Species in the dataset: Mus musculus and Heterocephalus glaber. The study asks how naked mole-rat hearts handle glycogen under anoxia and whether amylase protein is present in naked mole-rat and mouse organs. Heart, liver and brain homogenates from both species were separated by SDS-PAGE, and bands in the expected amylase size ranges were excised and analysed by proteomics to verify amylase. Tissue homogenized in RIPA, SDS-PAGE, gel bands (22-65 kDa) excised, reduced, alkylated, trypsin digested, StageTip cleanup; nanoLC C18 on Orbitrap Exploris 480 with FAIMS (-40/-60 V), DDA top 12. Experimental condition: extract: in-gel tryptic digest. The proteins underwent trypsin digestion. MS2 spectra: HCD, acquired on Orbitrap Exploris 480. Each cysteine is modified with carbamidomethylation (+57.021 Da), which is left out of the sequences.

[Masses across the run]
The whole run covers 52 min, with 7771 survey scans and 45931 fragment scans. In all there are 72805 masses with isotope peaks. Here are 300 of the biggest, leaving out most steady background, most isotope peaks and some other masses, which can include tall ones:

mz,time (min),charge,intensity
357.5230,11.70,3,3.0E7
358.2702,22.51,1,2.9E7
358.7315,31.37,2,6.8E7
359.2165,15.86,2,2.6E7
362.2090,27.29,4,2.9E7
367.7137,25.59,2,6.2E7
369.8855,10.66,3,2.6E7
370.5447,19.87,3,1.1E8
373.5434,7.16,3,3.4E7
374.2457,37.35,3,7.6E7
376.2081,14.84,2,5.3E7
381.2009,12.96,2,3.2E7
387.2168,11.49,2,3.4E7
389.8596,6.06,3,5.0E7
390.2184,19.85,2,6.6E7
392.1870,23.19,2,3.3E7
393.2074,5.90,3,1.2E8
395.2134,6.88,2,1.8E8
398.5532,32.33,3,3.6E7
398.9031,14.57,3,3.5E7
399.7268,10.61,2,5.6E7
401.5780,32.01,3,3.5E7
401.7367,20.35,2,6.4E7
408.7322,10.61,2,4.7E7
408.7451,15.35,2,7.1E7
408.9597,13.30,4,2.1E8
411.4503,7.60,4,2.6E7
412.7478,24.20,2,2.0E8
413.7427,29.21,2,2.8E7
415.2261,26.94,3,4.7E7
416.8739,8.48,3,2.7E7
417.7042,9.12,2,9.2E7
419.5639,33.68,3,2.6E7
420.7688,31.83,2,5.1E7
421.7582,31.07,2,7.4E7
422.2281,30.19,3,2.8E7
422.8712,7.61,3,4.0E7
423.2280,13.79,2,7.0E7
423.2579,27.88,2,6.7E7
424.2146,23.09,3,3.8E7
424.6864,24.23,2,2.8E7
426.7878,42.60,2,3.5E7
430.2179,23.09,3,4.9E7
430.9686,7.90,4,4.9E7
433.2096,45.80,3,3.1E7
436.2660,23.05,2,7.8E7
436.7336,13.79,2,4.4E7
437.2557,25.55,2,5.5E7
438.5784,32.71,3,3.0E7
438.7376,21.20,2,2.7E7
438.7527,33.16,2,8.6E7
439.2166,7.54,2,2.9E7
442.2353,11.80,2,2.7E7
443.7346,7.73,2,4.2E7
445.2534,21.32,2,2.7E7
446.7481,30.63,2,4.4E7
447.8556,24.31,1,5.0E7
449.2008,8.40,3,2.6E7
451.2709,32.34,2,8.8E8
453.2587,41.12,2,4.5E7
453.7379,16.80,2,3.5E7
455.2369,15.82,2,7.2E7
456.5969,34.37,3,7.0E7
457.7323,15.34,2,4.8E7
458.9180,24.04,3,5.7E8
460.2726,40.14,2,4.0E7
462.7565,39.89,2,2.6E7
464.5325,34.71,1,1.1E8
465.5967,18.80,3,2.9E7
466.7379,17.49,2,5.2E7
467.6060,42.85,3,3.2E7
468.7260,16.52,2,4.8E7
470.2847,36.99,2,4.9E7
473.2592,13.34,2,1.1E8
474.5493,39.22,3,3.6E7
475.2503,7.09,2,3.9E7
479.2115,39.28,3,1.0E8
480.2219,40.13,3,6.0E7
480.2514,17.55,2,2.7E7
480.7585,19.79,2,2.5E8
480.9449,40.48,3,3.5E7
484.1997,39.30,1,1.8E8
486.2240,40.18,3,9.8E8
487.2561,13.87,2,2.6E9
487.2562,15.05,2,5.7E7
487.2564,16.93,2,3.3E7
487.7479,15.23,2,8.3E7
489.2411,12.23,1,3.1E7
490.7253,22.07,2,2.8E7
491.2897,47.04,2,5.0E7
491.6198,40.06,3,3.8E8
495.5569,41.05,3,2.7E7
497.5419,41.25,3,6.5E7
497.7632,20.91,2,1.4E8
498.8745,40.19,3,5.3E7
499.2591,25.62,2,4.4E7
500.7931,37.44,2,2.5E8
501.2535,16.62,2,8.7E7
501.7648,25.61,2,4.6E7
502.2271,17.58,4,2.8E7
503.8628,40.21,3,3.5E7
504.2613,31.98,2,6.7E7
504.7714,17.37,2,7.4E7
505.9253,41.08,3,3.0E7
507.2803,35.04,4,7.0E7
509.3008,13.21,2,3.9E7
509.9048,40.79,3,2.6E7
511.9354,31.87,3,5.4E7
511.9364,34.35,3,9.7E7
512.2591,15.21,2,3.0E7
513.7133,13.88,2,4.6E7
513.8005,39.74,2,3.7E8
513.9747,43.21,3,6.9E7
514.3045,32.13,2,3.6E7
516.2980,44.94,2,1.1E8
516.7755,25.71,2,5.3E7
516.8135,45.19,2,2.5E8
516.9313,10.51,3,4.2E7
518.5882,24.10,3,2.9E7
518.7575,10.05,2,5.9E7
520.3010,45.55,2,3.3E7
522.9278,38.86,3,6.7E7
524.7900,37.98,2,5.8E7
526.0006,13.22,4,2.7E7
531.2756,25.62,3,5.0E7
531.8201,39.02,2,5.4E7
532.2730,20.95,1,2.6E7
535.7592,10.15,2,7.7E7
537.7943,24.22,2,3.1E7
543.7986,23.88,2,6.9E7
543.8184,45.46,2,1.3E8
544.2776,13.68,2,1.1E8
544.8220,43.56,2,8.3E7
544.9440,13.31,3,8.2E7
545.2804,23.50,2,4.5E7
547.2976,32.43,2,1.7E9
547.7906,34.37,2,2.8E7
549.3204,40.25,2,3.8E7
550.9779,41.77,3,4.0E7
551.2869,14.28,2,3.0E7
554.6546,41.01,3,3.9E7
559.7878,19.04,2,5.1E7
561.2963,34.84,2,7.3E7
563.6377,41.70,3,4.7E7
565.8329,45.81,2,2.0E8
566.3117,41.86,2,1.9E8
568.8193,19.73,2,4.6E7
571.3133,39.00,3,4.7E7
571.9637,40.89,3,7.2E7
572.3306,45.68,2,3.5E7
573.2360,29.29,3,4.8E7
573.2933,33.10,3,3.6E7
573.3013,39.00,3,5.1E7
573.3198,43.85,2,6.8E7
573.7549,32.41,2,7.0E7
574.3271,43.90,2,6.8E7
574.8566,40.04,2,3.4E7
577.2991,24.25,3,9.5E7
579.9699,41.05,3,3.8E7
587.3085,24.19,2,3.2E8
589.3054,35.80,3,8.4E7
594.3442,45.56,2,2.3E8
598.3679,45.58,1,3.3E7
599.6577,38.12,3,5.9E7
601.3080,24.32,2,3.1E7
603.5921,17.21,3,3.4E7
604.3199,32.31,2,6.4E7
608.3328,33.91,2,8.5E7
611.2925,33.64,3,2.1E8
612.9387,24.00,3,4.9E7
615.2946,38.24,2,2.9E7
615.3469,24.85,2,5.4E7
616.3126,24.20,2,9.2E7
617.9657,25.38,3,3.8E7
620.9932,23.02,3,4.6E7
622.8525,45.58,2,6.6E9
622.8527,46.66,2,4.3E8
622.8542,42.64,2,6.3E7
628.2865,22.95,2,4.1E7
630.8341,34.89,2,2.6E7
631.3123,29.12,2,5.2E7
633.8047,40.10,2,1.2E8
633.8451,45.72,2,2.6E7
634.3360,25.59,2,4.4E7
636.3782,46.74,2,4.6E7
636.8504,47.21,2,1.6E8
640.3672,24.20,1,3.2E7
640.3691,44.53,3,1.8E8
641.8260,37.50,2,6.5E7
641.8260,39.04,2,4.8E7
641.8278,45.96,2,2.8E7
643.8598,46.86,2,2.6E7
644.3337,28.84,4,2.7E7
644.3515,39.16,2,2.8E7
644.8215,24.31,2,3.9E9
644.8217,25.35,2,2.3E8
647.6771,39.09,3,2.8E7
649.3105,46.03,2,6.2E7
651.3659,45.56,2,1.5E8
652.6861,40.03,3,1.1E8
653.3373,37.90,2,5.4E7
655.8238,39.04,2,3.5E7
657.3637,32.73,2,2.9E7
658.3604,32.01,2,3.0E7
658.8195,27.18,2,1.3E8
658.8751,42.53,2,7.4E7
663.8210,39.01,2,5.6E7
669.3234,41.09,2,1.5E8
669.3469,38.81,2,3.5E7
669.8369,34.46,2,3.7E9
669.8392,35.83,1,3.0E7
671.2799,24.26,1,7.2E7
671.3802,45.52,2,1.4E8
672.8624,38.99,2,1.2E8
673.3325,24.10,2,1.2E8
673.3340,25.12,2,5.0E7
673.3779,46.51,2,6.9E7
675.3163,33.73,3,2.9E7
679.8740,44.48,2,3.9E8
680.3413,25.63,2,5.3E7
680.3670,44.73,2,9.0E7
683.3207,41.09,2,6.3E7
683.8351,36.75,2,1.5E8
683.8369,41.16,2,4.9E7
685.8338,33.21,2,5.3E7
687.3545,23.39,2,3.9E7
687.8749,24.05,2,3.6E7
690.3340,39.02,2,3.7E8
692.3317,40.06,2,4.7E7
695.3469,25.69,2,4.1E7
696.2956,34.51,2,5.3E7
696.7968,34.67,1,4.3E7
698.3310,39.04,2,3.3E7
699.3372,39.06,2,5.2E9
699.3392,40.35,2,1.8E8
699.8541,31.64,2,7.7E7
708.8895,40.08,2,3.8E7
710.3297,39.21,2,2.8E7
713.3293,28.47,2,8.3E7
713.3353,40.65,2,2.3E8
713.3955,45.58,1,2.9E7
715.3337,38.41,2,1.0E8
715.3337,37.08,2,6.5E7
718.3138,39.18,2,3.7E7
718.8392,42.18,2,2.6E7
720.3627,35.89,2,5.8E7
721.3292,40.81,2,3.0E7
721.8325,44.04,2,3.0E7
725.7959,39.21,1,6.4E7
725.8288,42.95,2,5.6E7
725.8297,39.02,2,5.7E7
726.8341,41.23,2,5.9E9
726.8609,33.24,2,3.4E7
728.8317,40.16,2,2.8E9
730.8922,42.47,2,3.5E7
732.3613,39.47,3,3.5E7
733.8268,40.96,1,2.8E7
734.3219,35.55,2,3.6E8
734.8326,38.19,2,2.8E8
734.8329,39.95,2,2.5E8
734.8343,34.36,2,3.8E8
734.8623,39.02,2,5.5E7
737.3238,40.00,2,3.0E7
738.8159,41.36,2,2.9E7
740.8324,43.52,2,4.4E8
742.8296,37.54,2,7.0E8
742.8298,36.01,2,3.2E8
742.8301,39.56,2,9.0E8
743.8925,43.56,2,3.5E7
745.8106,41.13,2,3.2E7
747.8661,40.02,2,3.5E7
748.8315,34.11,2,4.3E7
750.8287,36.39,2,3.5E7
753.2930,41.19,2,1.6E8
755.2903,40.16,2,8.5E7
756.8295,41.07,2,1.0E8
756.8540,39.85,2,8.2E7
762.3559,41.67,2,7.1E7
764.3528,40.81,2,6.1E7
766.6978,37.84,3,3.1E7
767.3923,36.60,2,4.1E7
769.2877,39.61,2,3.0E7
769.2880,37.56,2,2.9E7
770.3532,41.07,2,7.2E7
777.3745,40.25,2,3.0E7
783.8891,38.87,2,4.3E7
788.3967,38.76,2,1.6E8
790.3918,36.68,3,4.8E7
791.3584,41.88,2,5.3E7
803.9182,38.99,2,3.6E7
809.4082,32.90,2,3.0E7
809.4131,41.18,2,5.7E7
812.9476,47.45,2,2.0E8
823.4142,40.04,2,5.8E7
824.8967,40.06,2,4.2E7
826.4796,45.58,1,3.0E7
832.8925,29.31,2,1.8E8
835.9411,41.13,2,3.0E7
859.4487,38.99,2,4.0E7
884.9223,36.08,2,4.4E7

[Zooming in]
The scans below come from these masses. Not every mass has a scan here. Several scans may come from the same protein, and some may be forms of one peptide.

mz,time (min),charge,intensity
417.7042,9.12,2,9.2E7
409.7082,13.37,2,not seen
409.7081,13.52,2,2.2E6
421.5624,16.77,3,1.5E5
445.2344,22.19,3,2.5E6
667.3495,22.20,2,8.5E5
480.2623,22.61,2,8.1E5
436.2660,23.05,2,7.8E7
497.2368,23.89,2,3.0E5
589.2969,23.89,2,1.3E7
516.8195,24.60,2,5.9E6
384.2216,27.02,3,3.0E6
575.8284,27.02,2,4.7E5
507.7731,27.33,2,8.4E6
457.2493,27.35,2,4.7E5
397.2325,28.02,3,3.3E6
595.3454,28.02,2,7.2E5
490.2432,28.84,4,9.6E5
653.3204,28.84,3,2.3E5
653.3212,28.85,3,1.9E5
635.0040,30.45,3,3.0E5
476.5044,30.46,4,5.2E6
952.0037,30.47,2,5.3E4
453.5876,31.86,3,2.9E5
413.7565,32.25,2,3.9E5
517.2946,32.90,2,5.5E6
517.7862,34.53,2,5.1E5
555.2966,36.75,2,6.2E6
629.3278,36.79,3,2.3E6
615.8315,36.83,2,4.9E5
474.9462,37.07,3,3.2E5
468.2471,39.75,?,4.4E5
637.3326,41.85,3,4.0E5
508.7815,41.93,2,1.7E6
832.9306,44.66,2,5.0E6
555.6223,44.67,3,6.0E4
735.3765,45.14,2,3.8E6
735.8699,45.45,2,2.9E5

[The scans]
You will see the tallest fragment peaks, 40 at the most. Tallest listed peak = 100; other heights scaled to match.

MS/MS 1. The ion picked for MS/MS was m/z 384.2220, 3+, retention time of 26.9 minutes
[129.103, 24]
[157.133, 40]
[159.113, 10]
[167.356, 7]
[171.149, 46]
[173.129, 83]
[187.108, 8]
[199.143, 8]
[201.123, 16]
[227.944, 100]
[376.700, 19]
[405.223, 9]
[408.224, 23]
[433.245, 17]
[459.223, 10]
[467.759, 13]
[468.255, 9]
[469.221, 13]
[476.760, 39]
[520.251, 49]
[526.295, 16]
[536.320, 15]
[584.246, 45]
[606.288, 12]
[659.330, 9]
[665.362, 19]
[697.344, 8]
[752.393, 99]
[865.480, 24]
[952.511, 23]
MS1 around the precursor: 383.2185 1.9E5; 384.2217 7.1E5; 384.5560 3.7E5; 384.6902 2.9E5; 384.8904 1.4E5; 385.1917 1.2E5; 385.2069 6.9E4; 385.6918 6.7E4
Annotated peaks:
y3 408.22
y4 536.32
y5 665.36
y6 752.39
y6(2+) 376.70
y7 865.48
y7(2+) 433.25
y8 952.51
y8(2+) 476.76
y9(2+) 526.30
b2 199.14
y1-H2O 129.10
y8-H2O(2+) 467.76
a2 171.15
int VS-CO 159.11
int SL-CO 173.13
int VS 187.11
int SL 201.12
int SEKN 459.22
Peptide candidates:
#1 VVSLSEKNFK, 99%
Protein: Calsequestrin (ATAD2, A0A0N8ETE2, Heterocephalus glaber)

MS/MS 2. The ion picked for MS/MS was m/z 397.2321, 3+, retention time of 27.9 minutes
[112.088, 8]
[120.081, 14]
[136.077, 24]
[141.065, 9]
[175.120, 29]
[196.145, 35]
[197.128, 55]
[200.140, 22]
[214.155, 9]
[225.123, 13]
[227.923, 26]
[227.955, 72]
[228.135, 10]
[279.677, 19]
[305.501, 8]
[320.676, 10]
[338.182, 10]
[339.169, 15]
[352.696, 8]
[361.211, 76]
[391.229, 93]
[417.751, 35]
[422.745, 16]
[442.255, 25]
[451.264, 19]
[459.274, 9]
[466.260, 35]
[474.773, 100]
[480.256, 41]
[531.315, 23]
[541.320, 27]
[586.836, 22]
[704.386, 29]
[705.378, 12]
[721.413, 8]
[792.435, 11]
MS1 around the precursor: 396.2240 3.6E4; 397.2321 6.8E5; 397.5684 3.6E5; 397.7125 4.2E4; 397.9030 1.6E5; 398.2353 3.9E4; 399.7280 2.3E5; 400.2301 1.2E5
Annotated peaks:
y1 175.12
y3 459.27
y4(2+) 279.68
y5 721.41
y5(2+) 361.21
y6(2+) 417.75
y7(2+) 474.77
y8(2+) 531.32
y3-NH3 442.26
y4-NH3 541.32
y5-NH3 704.39
y5-NH3(2+) 352.70
y7-NH3(2+) 466.26
b2-NH3 225.12
b3-H2O 338.18
b3-NH3 339.17
b4-H2O 451.26
a2 214.16
precursor-H2O(3+) 391.23
int LN-CO 200.14
int LN 228.14
imm R-NH3 112.09
imm Y 136.08
Peptide candidates:
#1 QLNIYVQRR, 99%
Protein: Alpha-1-antiproteinase S (LOC101717359, G5B496, Heterocephalus glaber)

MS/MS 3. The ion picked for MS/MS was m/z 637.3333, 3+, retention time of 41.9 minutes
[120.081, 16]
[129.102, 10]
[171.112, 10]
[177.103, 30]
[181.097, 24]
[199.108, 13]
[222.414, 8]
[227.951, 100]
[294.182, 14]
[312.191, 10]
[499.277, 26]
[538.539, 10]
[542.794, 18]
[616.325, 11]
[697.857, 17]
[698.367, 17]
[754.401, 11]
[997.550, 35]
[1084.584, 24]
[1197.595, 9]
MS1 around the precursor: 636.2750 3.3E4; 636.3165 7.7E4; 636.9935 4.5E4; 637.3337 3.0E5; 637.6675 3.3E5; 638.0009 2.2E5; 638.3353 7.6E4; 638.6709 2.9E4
Annotated peaks:
y5(2+) 294.18
y9 997.55
y9(2+) 499.28
y10 1084.58
y10(2+) 542.79
y11(2+) 616.33
y12(2+) 697.86
y13(2+) 754.40
y1-H2O 129.10
a2 177.10
int PT-CO 171.11
int PT-H2O 181.10
int PT 199.11
int PTI 312.19
imm F 120.08
Peptide candidates:
#1 GFPTIYFSPANQKQSPK, 90%
Protein: Protein disulfide-isomerase (GW7_18775, G5BM53, Heterocephalus glaber)

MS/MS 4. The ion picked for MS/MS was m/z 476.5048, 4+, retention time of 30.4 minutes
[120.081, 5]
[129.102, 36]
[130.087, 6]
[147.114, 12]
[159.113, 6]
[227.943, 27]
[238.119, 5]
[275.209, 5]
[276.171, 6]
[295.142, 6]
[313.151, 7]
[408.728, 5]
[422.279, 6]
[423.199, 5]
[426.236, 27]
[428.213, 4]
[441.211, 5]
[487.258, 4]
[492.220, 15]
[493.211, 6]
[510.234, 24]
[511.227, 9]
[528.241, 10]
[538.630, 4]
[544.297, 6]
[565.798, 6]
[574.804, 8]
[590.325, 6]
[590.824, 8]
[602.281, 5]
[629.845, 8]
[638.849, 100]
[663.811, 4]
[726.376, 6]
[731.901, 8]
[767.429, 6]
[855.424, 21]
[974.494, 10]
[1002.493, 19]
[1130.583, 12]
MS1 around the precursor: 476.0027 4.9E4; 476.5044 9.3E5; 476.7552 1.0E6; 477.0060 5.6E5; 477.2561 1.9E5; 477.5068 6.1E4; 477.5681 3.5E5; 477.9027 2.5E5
Annotated peaks:
y1 147.11
y2 275.21
y3 422.28
y9(2+) 590.33
y10(2+) 638.85
y10(3+) 426.24
y12(2+) 731.90
y13(2+) 767.43
y14(3+) 544.30
b5 441.21
b6 528.24
y1-H2O 129.10
y1-NH3 130.09
y10-H2O(2+) 629.85
b5-H2O 423.20
b6-H2O 510.23
int FK 276.17
int SGPA 313.15
int PLRTEE 726.38
imm F 120.08
y9(2+) M+1 590.82
Peptide candidates:
#1 QSGPASVPLRTEEEFKK, 99%
Protein: Protein disulfide-isomerase (GW7_18775, G5BM53, Heterocephalus glaber)

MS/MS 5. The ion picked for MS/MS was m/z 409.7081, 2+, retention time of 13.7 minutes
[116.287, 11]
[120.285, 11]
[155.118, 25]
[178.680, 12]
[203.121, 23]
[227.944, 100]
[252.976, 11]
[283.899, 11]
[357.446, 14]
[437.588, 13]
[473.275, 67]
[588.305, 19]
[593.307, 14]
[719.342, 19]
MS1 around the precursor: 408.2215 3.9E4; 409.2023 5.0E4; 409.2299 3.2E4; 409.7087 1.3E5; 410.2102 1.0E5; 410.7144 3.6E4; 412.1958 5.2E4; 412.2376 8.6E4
Annotated peaks:
y4 473.28
y5 588.31
y6 719.34
a2 203.12
Peptide candidates:
#1 VMDPTQK, 98%
Protein: Alpha-1-antiproteinase S (LOC101717359, G5B496, Heterocephalus glaber)

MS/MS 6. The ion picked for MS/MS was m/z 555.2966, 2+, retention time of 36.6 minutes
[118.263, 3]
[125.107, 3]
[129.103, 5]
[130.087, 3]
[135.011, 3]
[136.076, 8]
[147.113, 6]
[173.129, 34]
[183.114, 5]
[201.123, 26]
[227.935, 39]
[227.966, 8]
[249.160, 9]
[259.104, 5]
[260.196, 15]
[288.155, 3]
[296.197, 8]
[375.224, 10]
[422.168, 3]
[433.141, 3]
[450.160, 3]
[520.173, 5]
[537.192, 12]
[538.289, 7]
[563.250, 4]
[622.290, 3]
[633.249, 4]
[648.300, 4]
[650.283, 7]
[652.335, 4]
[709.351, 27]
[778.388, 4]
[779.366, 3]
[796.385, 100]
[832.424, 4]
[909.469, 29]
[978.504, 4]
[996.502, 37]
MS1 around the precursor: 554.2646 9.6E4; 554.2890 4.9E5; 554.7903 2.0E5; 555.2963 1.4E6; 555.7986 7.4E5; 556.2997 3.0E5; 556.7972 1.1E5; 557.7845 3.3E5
Annotated peaks:
y1 147.11
y2 260.20
y3 375.22
y4 538.29
y5 652.34
y6 709.35
y7 796.39
y8 909.47
y9 996.50
b2 201.12
y1-H2O 129.10
y1-NH3 130.09
b2-H2O 183.11
b3-H2O 296.20
a2 173.13
int SGN 259.10
int SIS 288.16
int SGNY 422.17
int GNYD 450.16
imm Y 136.08
Peptide candidates:
#1 LSISGNYDLK, 99%
Protein: Alpha-1-antiproteinase S (LOC101717359, G5B496, Heterocephalus glaber)

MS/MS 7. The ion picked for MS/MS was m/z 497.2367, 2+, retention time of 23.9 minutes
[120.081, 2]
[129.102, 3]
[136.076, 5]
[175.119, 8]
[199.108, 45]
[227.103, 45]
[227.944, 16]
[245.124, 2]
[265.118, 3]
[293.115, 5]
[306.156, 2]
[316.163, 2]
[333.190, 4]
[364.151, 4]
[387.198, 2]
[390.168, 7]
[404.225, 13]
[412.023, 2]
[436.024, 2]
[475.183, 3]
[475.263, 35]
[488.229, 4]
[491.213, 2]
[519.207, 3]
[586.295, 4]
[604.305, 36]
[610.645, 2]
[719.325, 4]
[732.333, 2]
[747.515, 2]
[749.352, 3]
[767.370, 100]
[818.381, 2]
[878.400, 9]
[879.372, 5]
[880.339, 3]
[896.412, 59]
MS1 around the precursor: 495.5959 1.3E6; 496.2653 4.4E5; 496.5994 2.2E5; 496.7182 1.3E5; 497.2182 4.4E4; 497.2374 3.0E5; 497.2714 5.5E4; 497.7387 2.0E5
Annotated peaks:
y1 175.12
y3 333.19
y4 404.23
y5 475.26
y6 604.31
y7 767.37
y8 896.41
b2 227.10
b3 390.17
b4 519.21
y2-NH3 245.12
y3-NH3 316.16
y4-NH3 387.20
y6-H2O 586.30
y7-H2O 749.35
y8-H2O 878.40
a2 199.11
a4 491.21
precursor-H2O(2+) 488.23
int EY-CO 265.12
int EY 293.12
int YEA 364.15
imm Y 136.08
Peptide candidates:
#1 PEYEAAASR, 99%
Protein: Protein disulfide-isomerase (GW7_18775, G5BM53, Heterocephalus glaber)

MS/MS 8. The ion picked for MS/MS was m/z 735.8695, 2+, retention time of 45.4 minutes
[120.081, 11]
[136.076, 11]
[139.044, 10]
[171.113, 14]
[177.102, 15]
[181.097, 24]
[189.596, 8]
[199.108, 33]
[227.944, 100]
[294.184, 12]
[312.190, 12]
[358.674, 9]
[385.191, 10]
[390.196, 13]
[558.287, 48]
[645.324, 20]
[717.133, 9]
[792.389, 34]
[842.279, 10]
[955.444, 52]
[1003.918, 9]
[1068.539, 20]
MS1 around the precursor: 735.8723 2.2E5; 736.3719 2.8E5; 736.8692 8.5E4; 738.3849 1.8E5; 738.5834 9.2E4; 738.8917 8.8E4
Annotated peaks:
y3 390.20
y5 558.29
y6 645.32
y7 792.39
y8 955.44
y9 1068.54
b4-H2O 385.19
a2 177.10
int PT-CO 171.11
int PT-H2O 181.10
int PT 199.11
int PTI-H2O 294.18
int PTI 312.19
imm F 120.08
imm Y 136.08
Peptide candidates:
#1 GFPTIYFSPANQ(+0.98)K, 65%
#2 GFPTIYFSPAN(+0.98)QK, 35%
Protein: Protein disulfide-isomerase (GW7_18775, G5BM53, Heterocephalus glaber)

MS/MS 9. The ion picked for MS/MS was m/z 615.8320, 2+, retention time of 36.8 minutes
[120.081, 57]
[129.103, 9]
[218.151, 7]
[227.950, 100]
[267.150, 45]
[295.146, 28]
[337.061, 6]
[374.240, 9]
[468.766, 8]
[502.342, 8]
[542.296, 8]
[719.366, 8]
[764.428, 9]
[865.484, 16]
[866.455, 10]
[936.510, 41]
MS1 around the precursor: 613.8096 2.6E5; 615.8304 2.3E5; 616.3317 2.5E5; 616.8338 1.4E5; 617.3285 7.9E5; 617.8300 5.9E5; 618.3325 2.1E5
Annotated peaks:
y2 218.15
y4 374.24
y5 502.34
y7 764.43
y8 865.48
y9 936.51
y9(2+) 468.77
y10(2+) 542.30
b2 295.15
y1-H2O 129.10
a2 267.15
imm F 120.08
Peptide candidates:
#1 FFATFDKGVAK, 99%
Protein: Calsequestrin (ATAD2, A0A0N8ETE2, Heterocephalus glaber)

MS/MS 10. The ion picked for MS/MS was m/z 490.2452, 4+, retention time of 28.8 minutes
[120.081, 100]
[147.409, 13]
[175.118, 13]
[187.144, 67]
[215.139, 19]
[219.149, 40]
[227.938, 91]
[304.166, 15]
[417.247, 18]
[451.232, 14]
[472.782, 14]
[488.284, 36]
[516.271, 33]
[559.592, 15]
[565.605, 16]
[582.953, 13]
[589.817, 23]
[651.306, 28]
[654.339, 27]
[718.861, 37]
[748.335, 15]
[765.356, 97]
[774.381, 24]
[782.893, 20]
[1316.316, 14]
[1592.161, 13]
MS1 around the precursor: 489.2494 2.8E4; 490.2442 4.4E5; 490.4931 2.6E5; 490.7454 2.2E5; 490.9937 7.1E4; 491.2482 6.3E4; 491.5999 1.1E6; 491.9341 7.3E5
Annotated peaks:
y1 175.12
y2 304.17
y3 417.25
y4 488.28
y10(2+) 589.82
y11(2+) 654.34
y12(2+) 718.86
y13(2+) 782.89
y13-NH3(2+) 774.38
a2 219.15
imm F 120.08
Peptide candidates:
#1 FVM(+15.99)QEEFSRDGKALER, 90%
Protein: Protein disulfide-isomerase (GW7_18775, G5BM53, Heterocephalus glaber)

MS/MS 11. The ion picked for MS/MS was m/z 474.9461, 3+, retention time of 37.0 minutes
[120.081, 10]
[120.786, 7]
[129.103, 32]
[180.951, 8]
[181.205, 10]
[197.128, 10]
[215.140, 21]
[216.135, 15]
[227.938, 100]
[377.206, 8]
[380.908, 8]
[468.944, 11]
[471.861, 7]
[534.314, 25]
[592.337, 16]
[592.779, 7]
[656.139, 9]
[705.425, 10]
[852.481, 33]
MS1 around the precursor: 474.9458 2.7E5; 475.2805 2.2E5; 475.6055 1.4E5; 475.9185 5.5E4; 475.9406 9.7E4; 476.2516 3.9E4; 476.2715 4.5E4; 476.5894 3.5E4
Annotated peaks:
y3 377.21
y5 592.34
y6 705.43
y7 852.48
y9(2+) 534.31
y1-H2O 129.10
a2 215.14
precursor-H2O(3+) 468.94
imm F 120.08
Peptide candidates:
#1 ELISKFLSKTEK, 90%
Protein: Alpha-1-antiproteinase S (LOC101717359, G5B496, Heterocephalus glaber)

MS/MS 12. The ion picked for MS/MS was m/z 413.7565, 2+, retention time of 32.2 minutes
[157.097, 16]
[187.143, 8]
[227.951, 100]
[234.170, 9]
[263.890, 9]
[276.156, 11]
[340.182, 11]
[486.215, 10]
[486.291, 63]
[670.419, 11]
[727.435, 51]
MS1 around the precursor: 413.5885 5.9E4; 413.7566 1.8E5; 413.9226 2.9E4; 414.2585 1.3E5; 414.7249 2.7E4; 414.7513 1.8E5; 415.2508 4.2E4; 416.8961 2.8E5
Annotated peaks:
y2 276.16
y4 486.29
y6 670.42
y7 727.44
b2 157.10
Peptide candidates:
#1 VGALPLEK, 99%
Protein: Trifunctional enzyme subunit beta, mitochondrial (HADHB, A0A0P6J9P3, Heterocephalus glaber)

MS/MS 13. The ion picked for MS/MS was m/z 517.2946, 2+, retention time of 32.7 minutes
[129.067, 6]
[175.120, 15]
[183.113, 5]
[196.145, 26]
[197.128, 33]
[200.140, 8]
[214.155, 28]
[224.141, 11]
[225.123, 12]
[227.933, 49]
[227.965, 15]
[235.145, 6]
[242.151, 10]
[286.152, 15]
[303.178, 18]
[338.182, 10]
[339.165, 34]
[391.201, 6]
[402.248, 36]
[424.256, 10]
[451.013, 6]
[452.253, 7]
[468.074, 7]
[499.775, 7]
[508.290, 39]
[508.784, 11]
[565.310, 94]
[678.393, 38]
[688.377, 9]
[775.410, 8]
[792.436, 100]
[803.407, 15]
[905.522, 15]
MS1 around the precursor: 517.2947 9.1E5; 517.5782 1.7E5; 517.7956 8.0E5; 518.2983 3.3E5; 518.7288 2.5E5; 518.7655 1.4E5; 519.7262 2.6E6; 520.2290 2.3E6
Compared with scan 2, the neutral mass is about 156.10 Da lighter. The peaks in common include that scan's y1. Shifted by that mass: scan 2's y3 to 303.18 (y2 here), y5 to 565.31 (y4 here).
Annotated peaks:
y1 175.12
y2 303.18
y3 402.25
y4 565.31
y5 678.39
y6 792.44
y7 905.52
b2 242.15
y2-NH3 286.15
y6-NH3 775.41
b2-H2O 224.14
b2-NH3 225.12
b3-H2O 338.18
b3-NH3 339.17
b4-NH3 452.25
a2 214.16
precursor-H2O(2+) 508.29
precursor-NH3(2+) 508.78
int NIY 391.20
Peptide candidates:
#1 QLNIYVQR, 99%
Protein: Alpha-1-antiproteinase S (LOC101717359, G5B496, Heterocephalus glaber)

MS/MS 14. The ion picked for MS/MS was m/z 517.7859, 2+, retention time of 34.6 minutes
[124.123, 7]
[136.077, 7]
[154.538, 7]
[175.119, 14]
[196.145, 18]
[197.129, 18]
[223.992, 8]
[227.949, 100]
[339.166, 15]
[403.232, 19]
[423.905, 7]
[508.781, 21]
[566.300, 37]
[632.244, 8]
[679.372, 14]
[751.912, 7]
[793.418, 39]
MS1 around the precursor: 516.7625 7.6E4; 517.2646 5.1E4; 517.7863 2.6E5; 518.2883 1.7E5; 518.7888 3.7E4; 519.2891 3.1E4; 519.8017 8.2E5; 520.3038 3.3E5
Compared with scan 13, this peptide measures about 0.98 Da heavier. Recurring here: that scan's y1. Shifted by that mass: scan 13's y3 to 403.23, y4 to 566.30, y5 to 679.37, y6 to 793.42.
Annotated peaks:
y1 175.12
y3 403.23
y4 566.30
y5 679.37
y6 793.42
b3-NH3 339.17
precursor-H2O(2+) 508.78
imm Y 136.08
Peptide candidates:
#1 QLNIYVQ(+0.98)R, 98%
Protein: Alpha-1-antiproteinase S (LOC101717359, G5B496, Heterocephalus glaber)

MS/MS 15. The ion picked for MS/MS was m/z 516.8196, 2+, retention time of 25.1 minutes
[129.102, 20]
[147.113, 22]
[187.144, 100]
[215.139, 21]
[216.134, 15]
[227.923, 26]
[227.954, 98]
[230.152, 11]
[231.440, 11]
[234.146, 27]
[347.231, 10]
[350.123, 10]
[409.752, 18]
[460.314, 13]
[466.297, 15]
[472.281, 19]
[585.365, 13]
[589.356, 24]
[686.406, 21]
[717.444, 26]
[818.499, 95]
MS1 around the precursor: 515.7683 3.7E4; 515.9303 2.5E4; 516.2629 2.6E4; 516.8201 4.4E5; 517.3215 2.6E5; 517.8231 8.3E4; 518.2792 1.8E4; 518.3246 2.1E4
Annotated peaks:
y1 147.11
y2 234.15
y3 347.23
y4 460.31
y5 589.36
y6 717.44
y7 818.50
y7(2+) 409.75
y8(2+) 466.30
b2 215.14
b6 686.41
y1-H2O 129.10
y2-H2O 216.13
a2 187.14
int TK 230.15
int LTKE 472.28
Peptide candidates:
#1 TLTKELISK, 99%
Protein: Alpha-1-antiproteinase S (LOC101717359, G5B496, Heterocephalus glaber)

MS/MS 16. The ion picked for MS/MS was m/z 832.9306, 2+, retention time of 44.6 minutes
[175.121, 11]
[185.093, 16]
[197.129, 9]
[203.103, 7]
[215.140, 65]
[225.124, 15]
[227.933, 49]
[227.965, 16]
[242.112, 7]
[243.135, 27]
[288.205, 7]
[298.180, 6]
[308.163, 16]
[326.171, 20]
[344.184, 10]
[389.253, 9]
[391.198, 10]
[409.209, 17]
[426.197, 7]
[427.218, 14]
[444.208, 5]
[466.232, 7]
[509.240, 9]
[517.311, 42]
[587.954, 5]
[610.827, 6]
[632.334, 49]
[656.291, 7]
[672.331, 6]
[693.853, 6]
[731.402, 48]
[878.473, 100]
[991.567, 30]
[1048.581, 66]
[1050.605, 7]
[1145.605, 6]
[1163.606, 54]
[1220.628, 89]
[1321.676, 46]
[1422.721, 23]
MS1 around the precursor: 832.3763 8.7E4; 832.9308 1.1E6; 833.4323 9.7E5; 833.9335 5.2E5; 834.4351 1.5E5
Annotated peaks:
y1 175.12
y2 288.21
y3 389.25
y4 517.31
y5 632.33
y6 731.40
y7 878.47
y8 991.57
y9 1048.58
y10 1163.61
y11 1220.63
y11(2+) 610.83
y12 1321.68
y13 1422.72
b2 243.14
b3 344.18
y10-H2O 1145.61
b2-H2O 225.12
b3-H2O 326.17
b4-H2O 427.22
b7-H2O 656.29
a2 215.14
int TT-H2O 185.09
int TT 203.10
int VDQT 444.21
Peptide candidates:
#1 ELTTGN(+0.98)GLFVDQTLR, 99%
Protein: Alpha-1-antiproteinase S (LOC101717359, G5B496, Heterocephalus glaber)

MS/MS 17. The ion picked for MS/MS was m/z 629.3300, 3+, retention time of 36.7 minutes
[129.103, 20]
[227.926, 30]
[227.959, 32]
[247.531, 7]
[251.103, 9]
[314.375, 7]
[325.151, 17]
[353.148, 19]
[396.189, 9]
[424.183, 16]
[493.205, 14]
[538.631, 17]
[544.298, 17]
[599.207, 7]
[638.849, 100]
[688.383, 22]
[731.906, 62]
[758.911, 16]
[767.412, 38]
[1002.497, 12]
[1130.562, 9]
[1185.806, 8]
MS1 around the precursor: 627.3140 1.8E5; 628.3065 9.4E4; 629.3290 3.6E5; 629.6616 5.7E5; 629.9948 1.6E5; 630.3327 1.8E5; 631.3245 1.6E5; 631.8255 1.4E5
Against scan 4, this peptide measures about 17.02 Da lighter. Shared peaks include that scan's y10(2+), y12(2+), y13(2+) and y14(3+). Moved by the same mass: that scan's b5 to 424.18.
Annotated peaks:
y10(2+) 638.85
y11(2+) 688.38
y12(2+) 731.91
y13(2+) 767.41
y14(3+) 544.30
b4 353.15
b5 424.18
y1-H2O 129.10
y13-NH3(2+) 758.91
b6-H2O 493.21
a4 325.15
a5 396.19
Peptide candidates:
#1 (-17.03)-QSGPASVPLRTEEEFKK, 90%
Protein: Protein disulfide-isomerase (GW7_18775, G5BM53, Heterocephalus glaber)

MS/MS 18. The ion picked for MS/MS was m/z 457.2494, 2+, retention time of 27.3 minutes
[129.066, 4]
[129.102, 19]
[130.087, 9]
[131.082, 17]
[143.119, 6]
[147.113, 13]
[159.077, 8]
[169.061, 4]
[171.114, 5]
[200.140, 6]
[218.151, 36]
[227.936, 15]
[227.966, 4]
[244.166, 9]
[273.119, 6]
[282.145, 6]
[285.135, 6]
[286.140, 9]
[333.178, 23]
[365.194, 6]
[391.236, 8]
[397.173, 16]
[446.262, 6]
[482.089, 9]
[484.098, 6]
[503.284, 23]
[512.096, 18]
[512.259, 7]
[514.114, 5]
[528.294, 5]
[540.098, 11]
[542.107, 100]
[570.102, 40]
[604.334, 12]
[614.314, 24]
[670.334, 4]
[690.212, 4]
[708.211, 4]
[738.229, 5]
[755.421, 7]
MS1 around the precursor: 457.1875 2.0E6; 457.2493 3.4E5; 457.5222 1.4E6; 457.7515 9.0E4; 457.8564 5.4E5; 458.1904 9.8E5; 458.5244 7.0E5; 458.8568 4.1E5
Annotated peaks:
y1 147.11
y2 244.17
y3 391.24
y4 528.29
y6 755.42
b2 159.08
b3 273.12
b6 670.33
y1-H2O 129.10
y1-NH3 130.09
a2 131.08
Peptide candidates:
#1 SANLHFPK, 99%
Protein: Alpha-1-antiproteinase S (LOC101717359, G5B496, Heterocephalus glaber)

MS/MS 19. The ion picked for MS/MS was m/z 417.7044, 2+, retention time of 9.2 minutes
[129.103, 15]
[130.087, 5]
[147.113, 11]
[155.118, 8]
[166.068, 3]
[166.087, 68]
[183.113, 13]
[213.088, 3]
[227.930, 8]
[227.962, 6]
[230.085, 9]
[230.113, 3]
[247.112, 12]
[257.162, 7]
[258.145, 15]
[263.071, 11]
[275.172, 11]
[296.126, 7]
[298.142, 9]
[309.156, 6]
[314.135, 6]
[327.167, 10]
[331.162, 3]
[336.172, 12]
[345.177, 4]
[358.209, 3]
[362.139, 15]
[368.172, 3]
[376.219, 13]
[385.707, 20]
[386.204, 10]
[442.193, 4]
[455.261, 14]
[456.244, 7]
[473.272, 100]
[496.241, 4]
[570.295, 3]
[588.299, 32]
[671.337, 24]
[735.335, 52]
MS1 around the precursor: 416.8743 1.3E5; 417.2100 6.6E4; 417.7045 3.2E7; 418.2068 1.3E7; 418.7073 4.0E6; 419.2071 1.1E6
Against scan 5, the neutral mass is about 15.99 Da heavier. The peaks in common include scan 5's y4 and y5. Shifted by that mass: that scan's y6 to 735.34.
Annotated peaks:
y1 147.11
y2 275.17
y3 376.22
y4 473.27
y5 588.30
y6 735.34
y6(2+) 368.17
b2 247.11
b3 362.14
y1-H2O 129.10
y1-NH3 130.09
y2-H2O 257.16
y2-NH3 258.15
y3-H2O 358.21
y4-H2O 455.26
y4-NH3 456.24
y6-CH4SO 671.34
y6-CH4SO(2+) 336.17
b2-CH4SO 183.11
b3-CH4SO 298.14
b5-CH4SO 496.24
precursor-CH4SO(2+) 385.71
int DP 213.09
int TQ 230.11
int M(+15.99)D 263.07
int DPT-H2O 296.13
int PTQ-H2O 309.16
int DPT 314.14
int PTQ 327.17
int DPTQ 442.19
Peptide candidates:
#1 VM(+15.99)DPTQK, 99%
Protein: Alpha-1-antiproteinase S (LOC101717359, G5B496, Heterocephalus glaber)

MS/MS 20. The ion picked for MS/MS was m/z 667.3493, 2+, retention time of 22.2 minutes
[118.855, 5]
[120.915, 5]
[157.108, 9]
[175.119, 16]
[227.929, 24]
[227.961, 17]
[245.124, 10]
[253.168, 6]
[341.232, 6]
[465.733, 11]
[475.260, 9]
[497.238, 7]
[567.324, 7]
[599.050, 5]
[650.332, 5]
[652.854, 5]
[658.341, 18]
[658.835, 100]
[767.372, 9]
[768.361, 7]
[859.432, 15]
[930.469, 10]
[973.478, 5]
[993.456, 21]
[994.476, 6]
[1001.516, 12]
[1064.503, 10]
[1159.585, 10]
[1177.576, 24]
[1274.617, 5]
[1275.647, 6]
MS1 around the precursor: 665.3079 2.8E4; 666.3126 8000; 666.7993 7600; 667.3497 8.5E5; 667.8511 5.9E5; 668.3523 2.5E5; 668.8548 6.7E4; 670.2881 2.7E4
Relative to scan 7, this peptide measures about 340.23 Da heavier. Recurring here: scan 7's y1, y5 and y7. Moved by the same mass: that scan's b2 to 567.32 (b5 here), b4 to 859.43 (b7 here).
Annotated peaks:
y1 175.12
y5 475.26
y7 767.37
y9 993.46
y9(2+) 497.24
y10 1064.50
y11 1177.58
b3 341.23
b5 567.32
b7 859.43
b8 930.47
b8(2+) 465.73
b9 1001.52
b11 1159.59
y1-H2O 157.11
y2-NH3 245.12
b2-NH3 253.17
precursor-H2O(2+) 658.34
precursor-NH3(2+) 658.84
Peptide candidates:
#1 RLAPEYEAAASR, 99%
Protein: Protein disulfide-isomerase (GW7_18775, G5BM53, Heterocephalus glaber)

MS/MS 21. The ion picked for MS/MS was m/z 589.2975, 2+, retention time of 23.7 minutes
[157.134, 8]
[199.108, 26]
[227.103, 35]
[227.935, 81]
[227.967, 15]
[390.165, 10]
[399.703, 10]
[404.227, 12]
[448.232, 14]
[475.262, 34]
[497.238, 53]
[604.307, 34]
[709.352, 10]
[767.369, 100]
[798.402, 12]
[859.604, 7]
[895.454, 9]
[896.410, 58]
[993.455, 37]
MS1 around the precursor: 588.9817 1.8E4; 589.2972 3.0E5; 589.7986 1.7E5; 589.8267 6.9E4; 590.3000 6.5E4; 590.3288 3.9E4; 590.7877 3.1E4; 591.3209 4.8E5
Relative to scan 20, the neutral mass is about 156.10 Da lighter. Recurring here: that scan's y5, y7, y9 and y9(2+).
Annotated peaks:
y4 404.23
y5 475.26
y6 604.31
y7 767.37
y8 896.41
y9 993.46
y9(2+) 497.24
a2 157.13
int PE-CO 199.11
int PE 227.10
int PEY 390.17
Peptide candidates:
#1 LAPEYEAAASR, 99%
Protein: Protein disulfide-isomerase (GW7_18775, G5BM53, Heterocephalus glaber)

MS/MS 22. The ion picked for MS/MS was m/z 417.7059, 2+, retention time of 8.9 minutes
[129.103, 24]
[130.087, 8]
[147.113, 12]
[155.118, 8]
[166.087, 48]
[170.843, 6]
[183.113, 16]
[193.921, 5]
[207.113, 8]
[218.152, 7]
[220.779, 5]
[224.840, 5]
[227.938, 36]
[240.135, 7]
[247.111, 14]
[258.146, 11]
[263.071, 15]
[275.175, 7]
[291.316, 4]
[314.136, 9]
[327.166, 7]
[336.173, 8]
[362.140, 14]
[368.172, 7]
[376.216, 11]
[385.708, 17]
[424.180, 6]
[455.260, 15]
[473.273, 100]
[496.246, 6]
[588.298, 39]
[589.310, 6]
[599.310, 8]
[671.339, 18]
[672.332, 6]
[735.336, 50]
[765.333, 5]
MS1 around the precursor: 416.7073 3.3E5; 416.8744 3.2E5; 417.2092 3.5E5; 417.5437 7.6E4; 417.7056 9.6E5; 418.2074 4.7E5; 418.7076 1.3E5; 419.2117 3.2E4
Same precursor as scan 19 and at about the same time. Recurring here: that scan's b3, y1, y2, y3, y4, y5, y6 and y6(2+).
Annotated peaks:
y1 147.11
y2 275.18
y3 376.22
y4 473.27
y5 588.30
y6 735.34
y6(2+) 368.17
b2 247.11
b3 362.14
y1-H2O 129.10
y1-NH3 130.09
y2-NH3 258.15
y4-H2O 455.26
y6-CH4SO 671.34
y6-CH4SO(2+) 336.17
b2-CH4SO 183.11
precursor-CH4SO(2+) 385.71
int M(+15.99)D 263.07
int DPT 314.14
int PTQ 327.17
Peptide candidates:
#1 VM(+15.99)DPTQK, 99%
Protein: Alpha-1-antiproteinase S (LOC101717359, G5B496, Heterocephalus glaber)

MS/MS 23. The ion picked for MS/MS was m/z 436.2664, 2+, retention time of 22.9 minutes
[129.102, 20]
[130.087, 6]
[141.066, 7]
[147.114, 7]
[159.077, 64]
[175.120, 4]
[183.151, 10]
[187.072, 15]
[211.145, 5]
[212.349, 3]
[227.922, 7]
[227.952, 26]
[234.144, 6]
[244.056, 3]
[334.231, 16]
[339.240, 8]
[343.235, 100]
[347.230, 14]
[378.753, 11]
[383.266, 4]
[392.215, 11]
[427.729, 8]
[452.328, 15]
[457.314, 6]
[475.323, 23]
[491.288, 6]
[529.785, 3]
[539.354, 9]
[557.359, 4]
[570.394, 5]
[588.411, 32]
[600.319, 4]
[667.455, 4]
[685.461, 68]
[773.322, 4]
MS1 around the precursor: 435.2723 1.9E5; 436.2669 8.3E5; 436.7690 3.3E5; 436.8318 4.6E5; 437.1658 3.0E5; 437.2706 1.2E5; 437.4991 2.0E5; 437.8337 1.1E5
Annotated peaks:
y1 147.11
y2 234.14
y3 347.23
y4 475.32
y5 588.41
y6 685.46
y6(2+) 343.24
y7(2+) 378.75
b2 187.07
y1-H2O 129.10
y1-NH3 130.09
y4-H2O 457.31
y5-H2O 570.39
y6-H2O 667.46
y6-H2O(2+) 334.23
a2 159.08
int PL-CO 183.15
int PL 211.15
int PLK 339.24
int PLKLS 539.35
Peptide candidates:
#1 DAPLKLSK, 99%
Protein: Alpha-1-antiproteinase S (LOC101717359, G5B496, Heterocephalus glaber)

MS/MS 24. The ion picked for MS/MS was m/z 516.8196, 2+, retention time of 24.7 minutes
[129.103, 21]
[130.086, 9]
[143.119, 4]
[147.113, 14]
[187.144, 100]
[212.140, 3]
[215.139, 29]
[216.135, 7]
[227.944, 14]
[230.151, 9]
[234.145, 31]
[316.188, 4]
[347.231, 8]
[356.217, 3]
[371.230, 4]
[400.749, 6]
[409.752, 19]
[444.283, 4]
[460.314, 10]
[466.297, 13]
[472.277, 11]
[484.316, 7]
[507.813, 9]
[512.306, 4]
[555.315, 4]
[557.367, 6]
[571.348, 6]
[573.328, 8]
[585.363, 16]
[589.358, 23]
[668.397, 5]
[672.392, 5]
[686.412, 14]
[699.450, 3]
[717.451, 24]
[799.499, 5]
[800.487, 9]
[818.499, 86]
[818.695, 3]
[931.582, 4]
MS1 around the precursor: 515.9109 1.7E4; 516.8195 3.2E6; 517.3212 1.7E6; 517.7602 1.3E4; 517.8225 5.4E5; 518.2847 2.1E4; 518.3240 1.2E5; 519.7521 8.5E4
Same precursor as scan 15 and at about the same time. Recurring here: scan 15's y2, y3, y4, y5, y6, y7, y7(2+) and y8(2+).
Annotated peaks:
y1 147.11
y2 234.15
y3 347.23
y4 460.31
y5 589.36
y6 717.45
y7 818.50
y7(2+) 409.75
y8 931.58
y8(2+) 466.30
b2 215.14
b3 316.19
b4 444.28
b5 573.33
b6 686.41
b7 799.50
y1-H2O 129.10
y1-NH3 130.09
y2-H2O 216.14
y5-H2O 571.35
y6-H2O 699.45
y7-H2O 800.49
y7-H2O(2+) 400.75
b5-H2O 555.32
b6-H2O 668.40
a2 187.14
precursor-H2O(2+) 507.81
int TK-H2O 212.14
int TK 230.15
int ELI 356.22
int KEL 371.23
int LTKE 472.28
int KELI 484.32
Peptide candidates:
#1 TLTKELISK, 99%
Protein: Alpha-1-antiproteinase S (LOC101717359, G5B496, Heterocephalus glaber)

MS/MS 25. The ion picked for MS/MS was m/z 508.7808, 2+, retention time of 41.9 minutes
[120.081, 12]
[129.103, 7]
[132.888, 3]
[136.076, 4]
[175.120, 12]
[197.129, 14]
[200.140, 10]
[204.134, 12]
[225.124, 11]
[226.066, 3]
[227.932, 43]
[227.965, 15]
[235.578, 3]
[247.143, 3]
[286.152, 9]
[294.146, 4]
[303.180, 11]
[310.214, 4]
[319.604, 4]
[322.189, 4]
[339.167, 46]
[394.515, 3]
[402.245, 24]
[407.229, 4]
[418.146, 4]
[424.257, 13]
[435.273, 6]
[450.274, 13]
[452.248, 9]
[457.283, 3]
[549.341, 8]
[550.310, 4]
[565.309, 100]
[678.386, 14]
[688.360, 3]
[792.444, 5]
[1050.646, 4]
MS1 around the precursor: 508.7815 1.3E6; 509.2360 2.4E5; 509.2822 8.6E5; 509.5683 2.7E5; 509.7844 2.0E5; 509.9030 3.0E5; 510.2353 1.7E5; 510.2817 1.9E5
Relative to scan 13, this peptide measures about 17.03 Da lighter. Recurring here: scan 13's y1, y2, y3, y4, y5 and y6. Shifted by that mass: scan 13's b2 to 225.12.
Annotated peaks:
y1 175.12
y2 303.18
y3 402.25
y4 565.31
y5 678.39
y6 792.44
b2 225.12
b3 339.17
b4 452.25
y2-NH3 286.15
a2 197.13
a4 424.26
imm Y 136.08
Peptide candidates:
#1 (-17.03)-QLNIYVQR, 99%
Protein: Alpha-1-antiproteinase S (LOC101717359, G5B496, Heterocephalus glaber)

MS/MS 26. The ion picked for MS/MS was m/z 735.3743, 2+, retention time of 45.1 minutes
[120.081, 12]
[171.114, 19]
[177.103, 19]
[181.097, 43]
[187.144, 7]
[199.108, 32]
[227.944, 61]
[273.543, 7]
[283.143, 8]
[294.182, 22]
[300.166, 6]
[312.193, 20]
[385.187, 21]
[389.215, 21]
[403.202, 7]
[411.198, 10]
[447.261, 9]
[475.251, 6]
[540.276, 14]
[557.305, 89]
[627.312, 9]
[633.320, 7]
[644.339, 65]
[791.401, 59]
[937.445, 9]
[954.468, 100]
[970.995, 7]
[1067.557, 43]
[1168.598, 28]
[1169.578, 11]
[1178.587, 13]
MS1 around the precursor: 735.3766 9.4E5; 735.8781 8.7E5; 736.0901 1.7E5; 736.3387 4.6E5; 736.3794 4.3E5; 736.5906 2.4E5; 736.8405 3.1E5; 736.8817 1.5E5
Annotated peaks:
y3 389.22
y5 557.31
y6 644.34
y7 791.40
y8 954.47
y9 1067.56
y10 1168.60
y11(2+) 633.32
b4 403.20
y5-NH3 540.28
y6-NH3 627.31
y8-NH3 937.45
b4-H2O 385.19
a2 177.10
int PT-CO 171.11
int PT-H2O 181.10
int PT 199.11
int PAN 283.14
int PTI-H2O 294.18
int PTI 312.19
int PANQ 411.20
imm F 120.08
Peptide candidates:
#1 GFPTIYFSPANQK, 99%
Protein: Protein disulfide-isomerase (GW7_18775, G5BM53, Heterocephalus glaber)

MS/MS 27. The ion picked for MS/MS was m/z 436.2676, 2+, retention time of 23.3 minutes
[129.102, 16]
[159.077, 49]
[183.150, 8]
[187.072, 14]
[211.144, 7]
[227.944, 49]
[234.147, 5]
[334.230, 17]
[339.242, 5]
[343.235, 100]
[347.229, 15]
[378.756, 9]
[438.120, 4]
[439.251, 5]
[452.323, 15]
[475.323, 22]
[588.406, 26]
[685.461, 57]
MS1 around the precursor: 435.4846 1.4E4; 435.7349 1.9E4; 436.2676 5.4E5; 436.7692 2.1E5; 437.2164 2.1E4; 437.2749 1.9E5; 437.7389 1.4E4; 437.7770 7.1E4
Same precursor as scan 23 and at about the same time. Shared peaks include that scan's b2, y2, y3, y4, y5, y6, y6(2+) and y7(2+).
Annotated peaks:
y2 234.15
y3 347.23
y4 475.32
y5 588.41
y6 685.46
y6(2+) 343.24
y7(2+) 378.76
b2 187.07
y1-H2O 129.10
y6-H2O(2+) 334.23
a2 159.08
int PL-CO 183.15
int PL 211.14
int PLK 339.24
int PLKL 452.32
Peptide candidates:
#1 DAPLKLSK, 99%
Protein: Alpha-1-antiproteinase S (LOC101717359, G5B496, Heterocephalus glaber)

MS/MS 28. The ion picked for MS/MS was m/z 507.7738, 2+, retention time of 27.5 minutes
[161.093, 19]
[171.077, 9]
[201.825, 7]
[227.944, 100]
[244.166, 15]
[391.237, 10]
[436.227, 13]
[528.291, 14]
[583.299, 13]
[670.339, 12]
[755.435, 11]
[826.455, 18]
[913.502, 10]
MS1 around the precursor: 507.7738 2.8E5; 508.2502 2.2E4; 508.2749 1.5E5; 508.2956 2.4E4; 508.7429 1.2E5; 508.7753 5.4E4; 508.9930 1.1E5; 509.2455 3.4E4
Relative to scan 18, this peptide measures about 101.05 Da heavier. The two peak together, so the shorter may have broken off the longer in the ion source. Recurring here: that scan's y2, y3, y4 and y6.
Annotated peaks:
y2 244.17
y3 391.24
y4 528.29
y6 755.44
y7 826.46
y8 913.50
b2-H2O 171.08
a2 161.09
Peptide candidates:
#1 TSANLHFPK, 99%
Protein: Alpha-1-antiproteinase S (LOC101717359, G5B496, Heterocephalus glaber)

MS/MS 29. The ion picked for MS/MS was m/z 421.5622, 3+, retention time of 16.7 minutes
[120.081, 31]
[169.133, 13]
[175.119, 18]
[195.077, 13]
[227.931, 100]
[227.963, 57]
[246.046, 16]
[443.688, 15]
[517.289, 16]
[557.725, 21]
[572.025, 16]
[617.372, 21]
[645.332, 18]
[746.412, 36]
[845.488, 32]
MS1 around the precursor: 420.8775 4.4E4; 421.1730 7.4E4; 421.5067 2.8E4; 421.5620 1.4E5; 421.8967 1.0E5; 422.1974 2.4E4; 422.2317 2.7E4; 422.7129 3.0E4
Annotated peaks:
y1 175.12
y5 617.37
y6 746.41
y7 845.49
y9(2+) 517.29
Peptide candidates:
#1 TQSTVENLSKR, 99%
Protein: Glycerol kinase (Gk, Q64516, Mus musculus)

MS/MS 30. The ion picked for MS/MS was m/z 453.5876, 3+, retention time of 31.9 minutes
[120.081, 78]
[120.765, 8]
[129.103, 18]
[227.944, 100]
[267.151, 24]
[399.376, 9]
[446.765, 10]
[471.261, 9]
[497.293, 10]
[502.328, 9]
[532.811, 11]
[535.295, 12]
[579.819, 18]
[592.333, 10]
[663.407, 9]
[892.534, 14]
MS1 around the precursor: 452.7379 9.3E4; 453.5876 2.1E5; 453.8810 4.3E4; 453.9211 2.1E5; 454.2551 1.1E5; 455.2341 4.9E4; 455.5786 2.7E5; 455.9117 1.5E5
Relative to scan 9, this peptide measures about 128.09 Da heavier. Moved by the same mass, divided by the ion's charge: that scan's y4 to 502.33 (y5 here), y7 to 892.53 (y8 here), y9(2+) to 532.81 (y10(2+) here).
Annotated peaks:
y5 502.33
y8 892.53
y8(2+) 446.77
y9(2+) 497.29
y10(2+) 532.81
y1-H2O 129.10
a2 267.15
imm F 120.08
Peptide candidates:
#1 FFATFDKGVAKK, 90%
Protein: Calsequestrin (ATAD2, A0A0N8ETE2, Heterocephalus glaber)

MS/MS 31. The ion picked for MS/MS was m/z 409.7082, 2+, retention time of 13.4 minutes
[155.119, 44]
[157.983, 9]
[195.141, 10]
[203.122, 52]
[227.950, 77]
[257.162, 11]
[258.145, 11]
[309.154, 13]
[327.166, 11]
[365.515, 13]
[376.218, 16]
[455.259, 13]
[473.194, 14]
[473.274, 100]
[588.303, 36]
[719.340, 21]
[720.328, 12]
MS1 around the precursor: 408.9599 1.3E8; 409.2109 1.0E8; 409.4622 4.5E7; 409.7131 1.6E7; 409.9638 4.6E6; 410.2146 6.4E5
The same precursor as scan 5 and at about the same time. Shared peaks include that scan's y4, y5 and y6.
Annotated peaks:
y3 376.22
y4 473.27
y5 588.30
y6 719.34
y2-H2O 257.16
y2-NH3 258.15
y4-H2O 455.26
a2 203.12
int PTQ-H2O 309.15
int PTQ 327.17
Peptide candidates:
#1 VMDPTQK, 99%
Protein: Alpha-1-antiproteinase S (LOC101717359, G5B496, Heterocephalus glaber)

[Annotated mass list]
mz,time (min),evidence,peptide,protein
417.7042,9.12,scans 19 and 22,VM(+15.99)DPTQK,Alpha-1-antiproteinase S (G5B496)
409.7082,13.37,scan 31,VMDPTQK,Alpha-1-antiproteinase S (G5B496)
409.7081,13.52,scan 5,VMDPTQK,Alpha-1-antiproteinase S (G5B496)
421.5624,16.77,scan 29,TQSTVENLSKR,Gk
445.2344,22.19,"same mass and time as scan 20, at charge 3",RLAPEYEAAASR,Protein disulfide-isomerase (G5BM53)
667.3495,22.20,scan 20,RLAPEYEAAASR,Protein disulfide-isomerase (G5BM53)
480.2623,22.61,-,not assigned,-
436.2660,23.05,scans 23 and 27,DAPLKLSK,Alpha-1-antiproteinase S (G5B496)
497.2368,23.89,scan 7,PEYEAAASR,Protein disulfide-isomerase (G5BM53)
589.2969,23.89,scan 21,LAPEYEAAASR,Protein disulfide-isomerase (G5BM53)
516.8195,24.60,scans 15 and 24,TLTKELISK,Alpha-1-antiproteinase S (G5B496)
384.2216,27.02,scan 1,VVSLSEKNFK,ATAD2
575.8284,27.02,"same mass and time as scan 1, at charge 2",VVSLSEKNFK,ATAD2
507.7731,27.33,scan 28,TSANLHFPK,Alpha-1-antiproteinase S (G5B496)
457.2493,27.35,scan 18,SANLHFPK,Alpha-1-antiproteinase S (G5B496)
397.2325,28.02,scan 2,QLNIYVQRR,Alpha-1-antiproteinase S (G5B496)
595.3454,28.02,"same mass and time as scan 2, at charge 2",QLNIYVQRR,Alpha-1-antiproteinase S (G5B496)
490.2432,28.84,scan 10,FVM(+15.99)QEEFSRDGKALER,Protein disulfide-isomerase (G5BM53)
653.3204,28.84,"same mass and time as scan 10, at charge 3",FVM(+15.99)QEEFSRDGKALER,Protein disulfide-isomerase (G5BM53)
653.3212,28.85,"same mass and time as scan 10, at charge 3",FVM(+15.99)QEEFSRDGKALER,Protein disulfide-isomerase (G5BM53)
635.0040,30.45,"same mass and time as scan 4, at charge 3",QSGPASVPLRTEEEFKK,Protein disulfide-isomerase (G5BM53)
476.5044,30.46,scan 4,QSGPASVPLRTEEEFKK,Protein disulfide-isomerase (G5BM53)
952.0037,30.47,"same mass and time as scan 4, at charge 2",QSGPASVPLRTEEEFKK,Protein disulfide-isomerase (G5BM53)
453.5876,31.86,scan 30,FFATFDKGVAKK,ATAD2
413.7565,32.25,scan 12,VGALPLEK,HADHB
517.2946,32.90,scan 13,QLNIYVQR,Alpha-1-antiproteinase S (G5B496)
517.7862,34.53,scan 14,QLNIYVQ(+0.98)R,Alpha-1-antiproteinase S (G5B496)
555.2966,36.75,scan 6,LSISGNYDLK,Alpha-1-antiproteinase S (G5B496)
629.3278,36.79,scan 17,(-17.03)-QSGPASVPLRTEEEFKK,Protein disulfide-isomerase (G5BM53)
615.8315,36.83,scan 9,FFATFDKGVAK,ATAD2
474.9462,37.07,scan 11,ELISKFLSKTEK,Alpha-1-antiproteinase S (G5B496)
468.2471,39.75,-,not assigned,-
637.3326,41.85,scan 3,GFPTIYFSPANQKQSPK,Protein disulfide-isomerase (G5BM53)
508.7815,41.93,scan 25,(-17.03)-QLNIYVQR,Alpha-1-antiproteinase S (G5B496)
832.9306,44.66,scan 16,ELTTGN(+0.98)GLFVDQTLR,Alpha-1-antiproteinase S (G5B496)
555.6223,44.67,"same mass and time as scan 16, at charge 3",ELTTGN(+0.98)GLFVDQTLR,Alpha-1-antiproteinase S (G5B496)
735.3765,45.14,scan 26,GFPTIYFSPANQK,Protein disulfide-isomerase (G5BM53)
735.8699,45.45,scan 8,GFPTIYFSPANQ(+0.98)K (site uncertain),Protein disulfide-isomerase (G5BM53)

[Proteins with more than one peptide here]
- Scans 1, 9 and 30: 3 peptides of Calsequestrin (ATAD2, A0A0N8ETE2, Heterocephalus glaber). These scans cover residues 34-43 and 124-135 of its 1411 residues.
- Scans 2, 5, 6, 11, 13, 14, 15, 16, 18, 19, 22, 23, 24, 25, 27, 28 and 31: 10 peptides of Alpha-1-antiproteinase S (LOC101717359, G5B496, Heterocephalus glaber). These scans cover residues 132-146, 177-185, 287-321, 345-352 and 409-415 of its 415 residues.
- Scans 3, 4, 7, 8, 10, 17, 20, 21 and 26: 7 peptides of Protein disulfide-isomerase (GW7_18775, G5BM53, Heterocephalus glaber). These scans cover residues 62-73, 131-147, 336-351 and 449-465 of its 505 residues.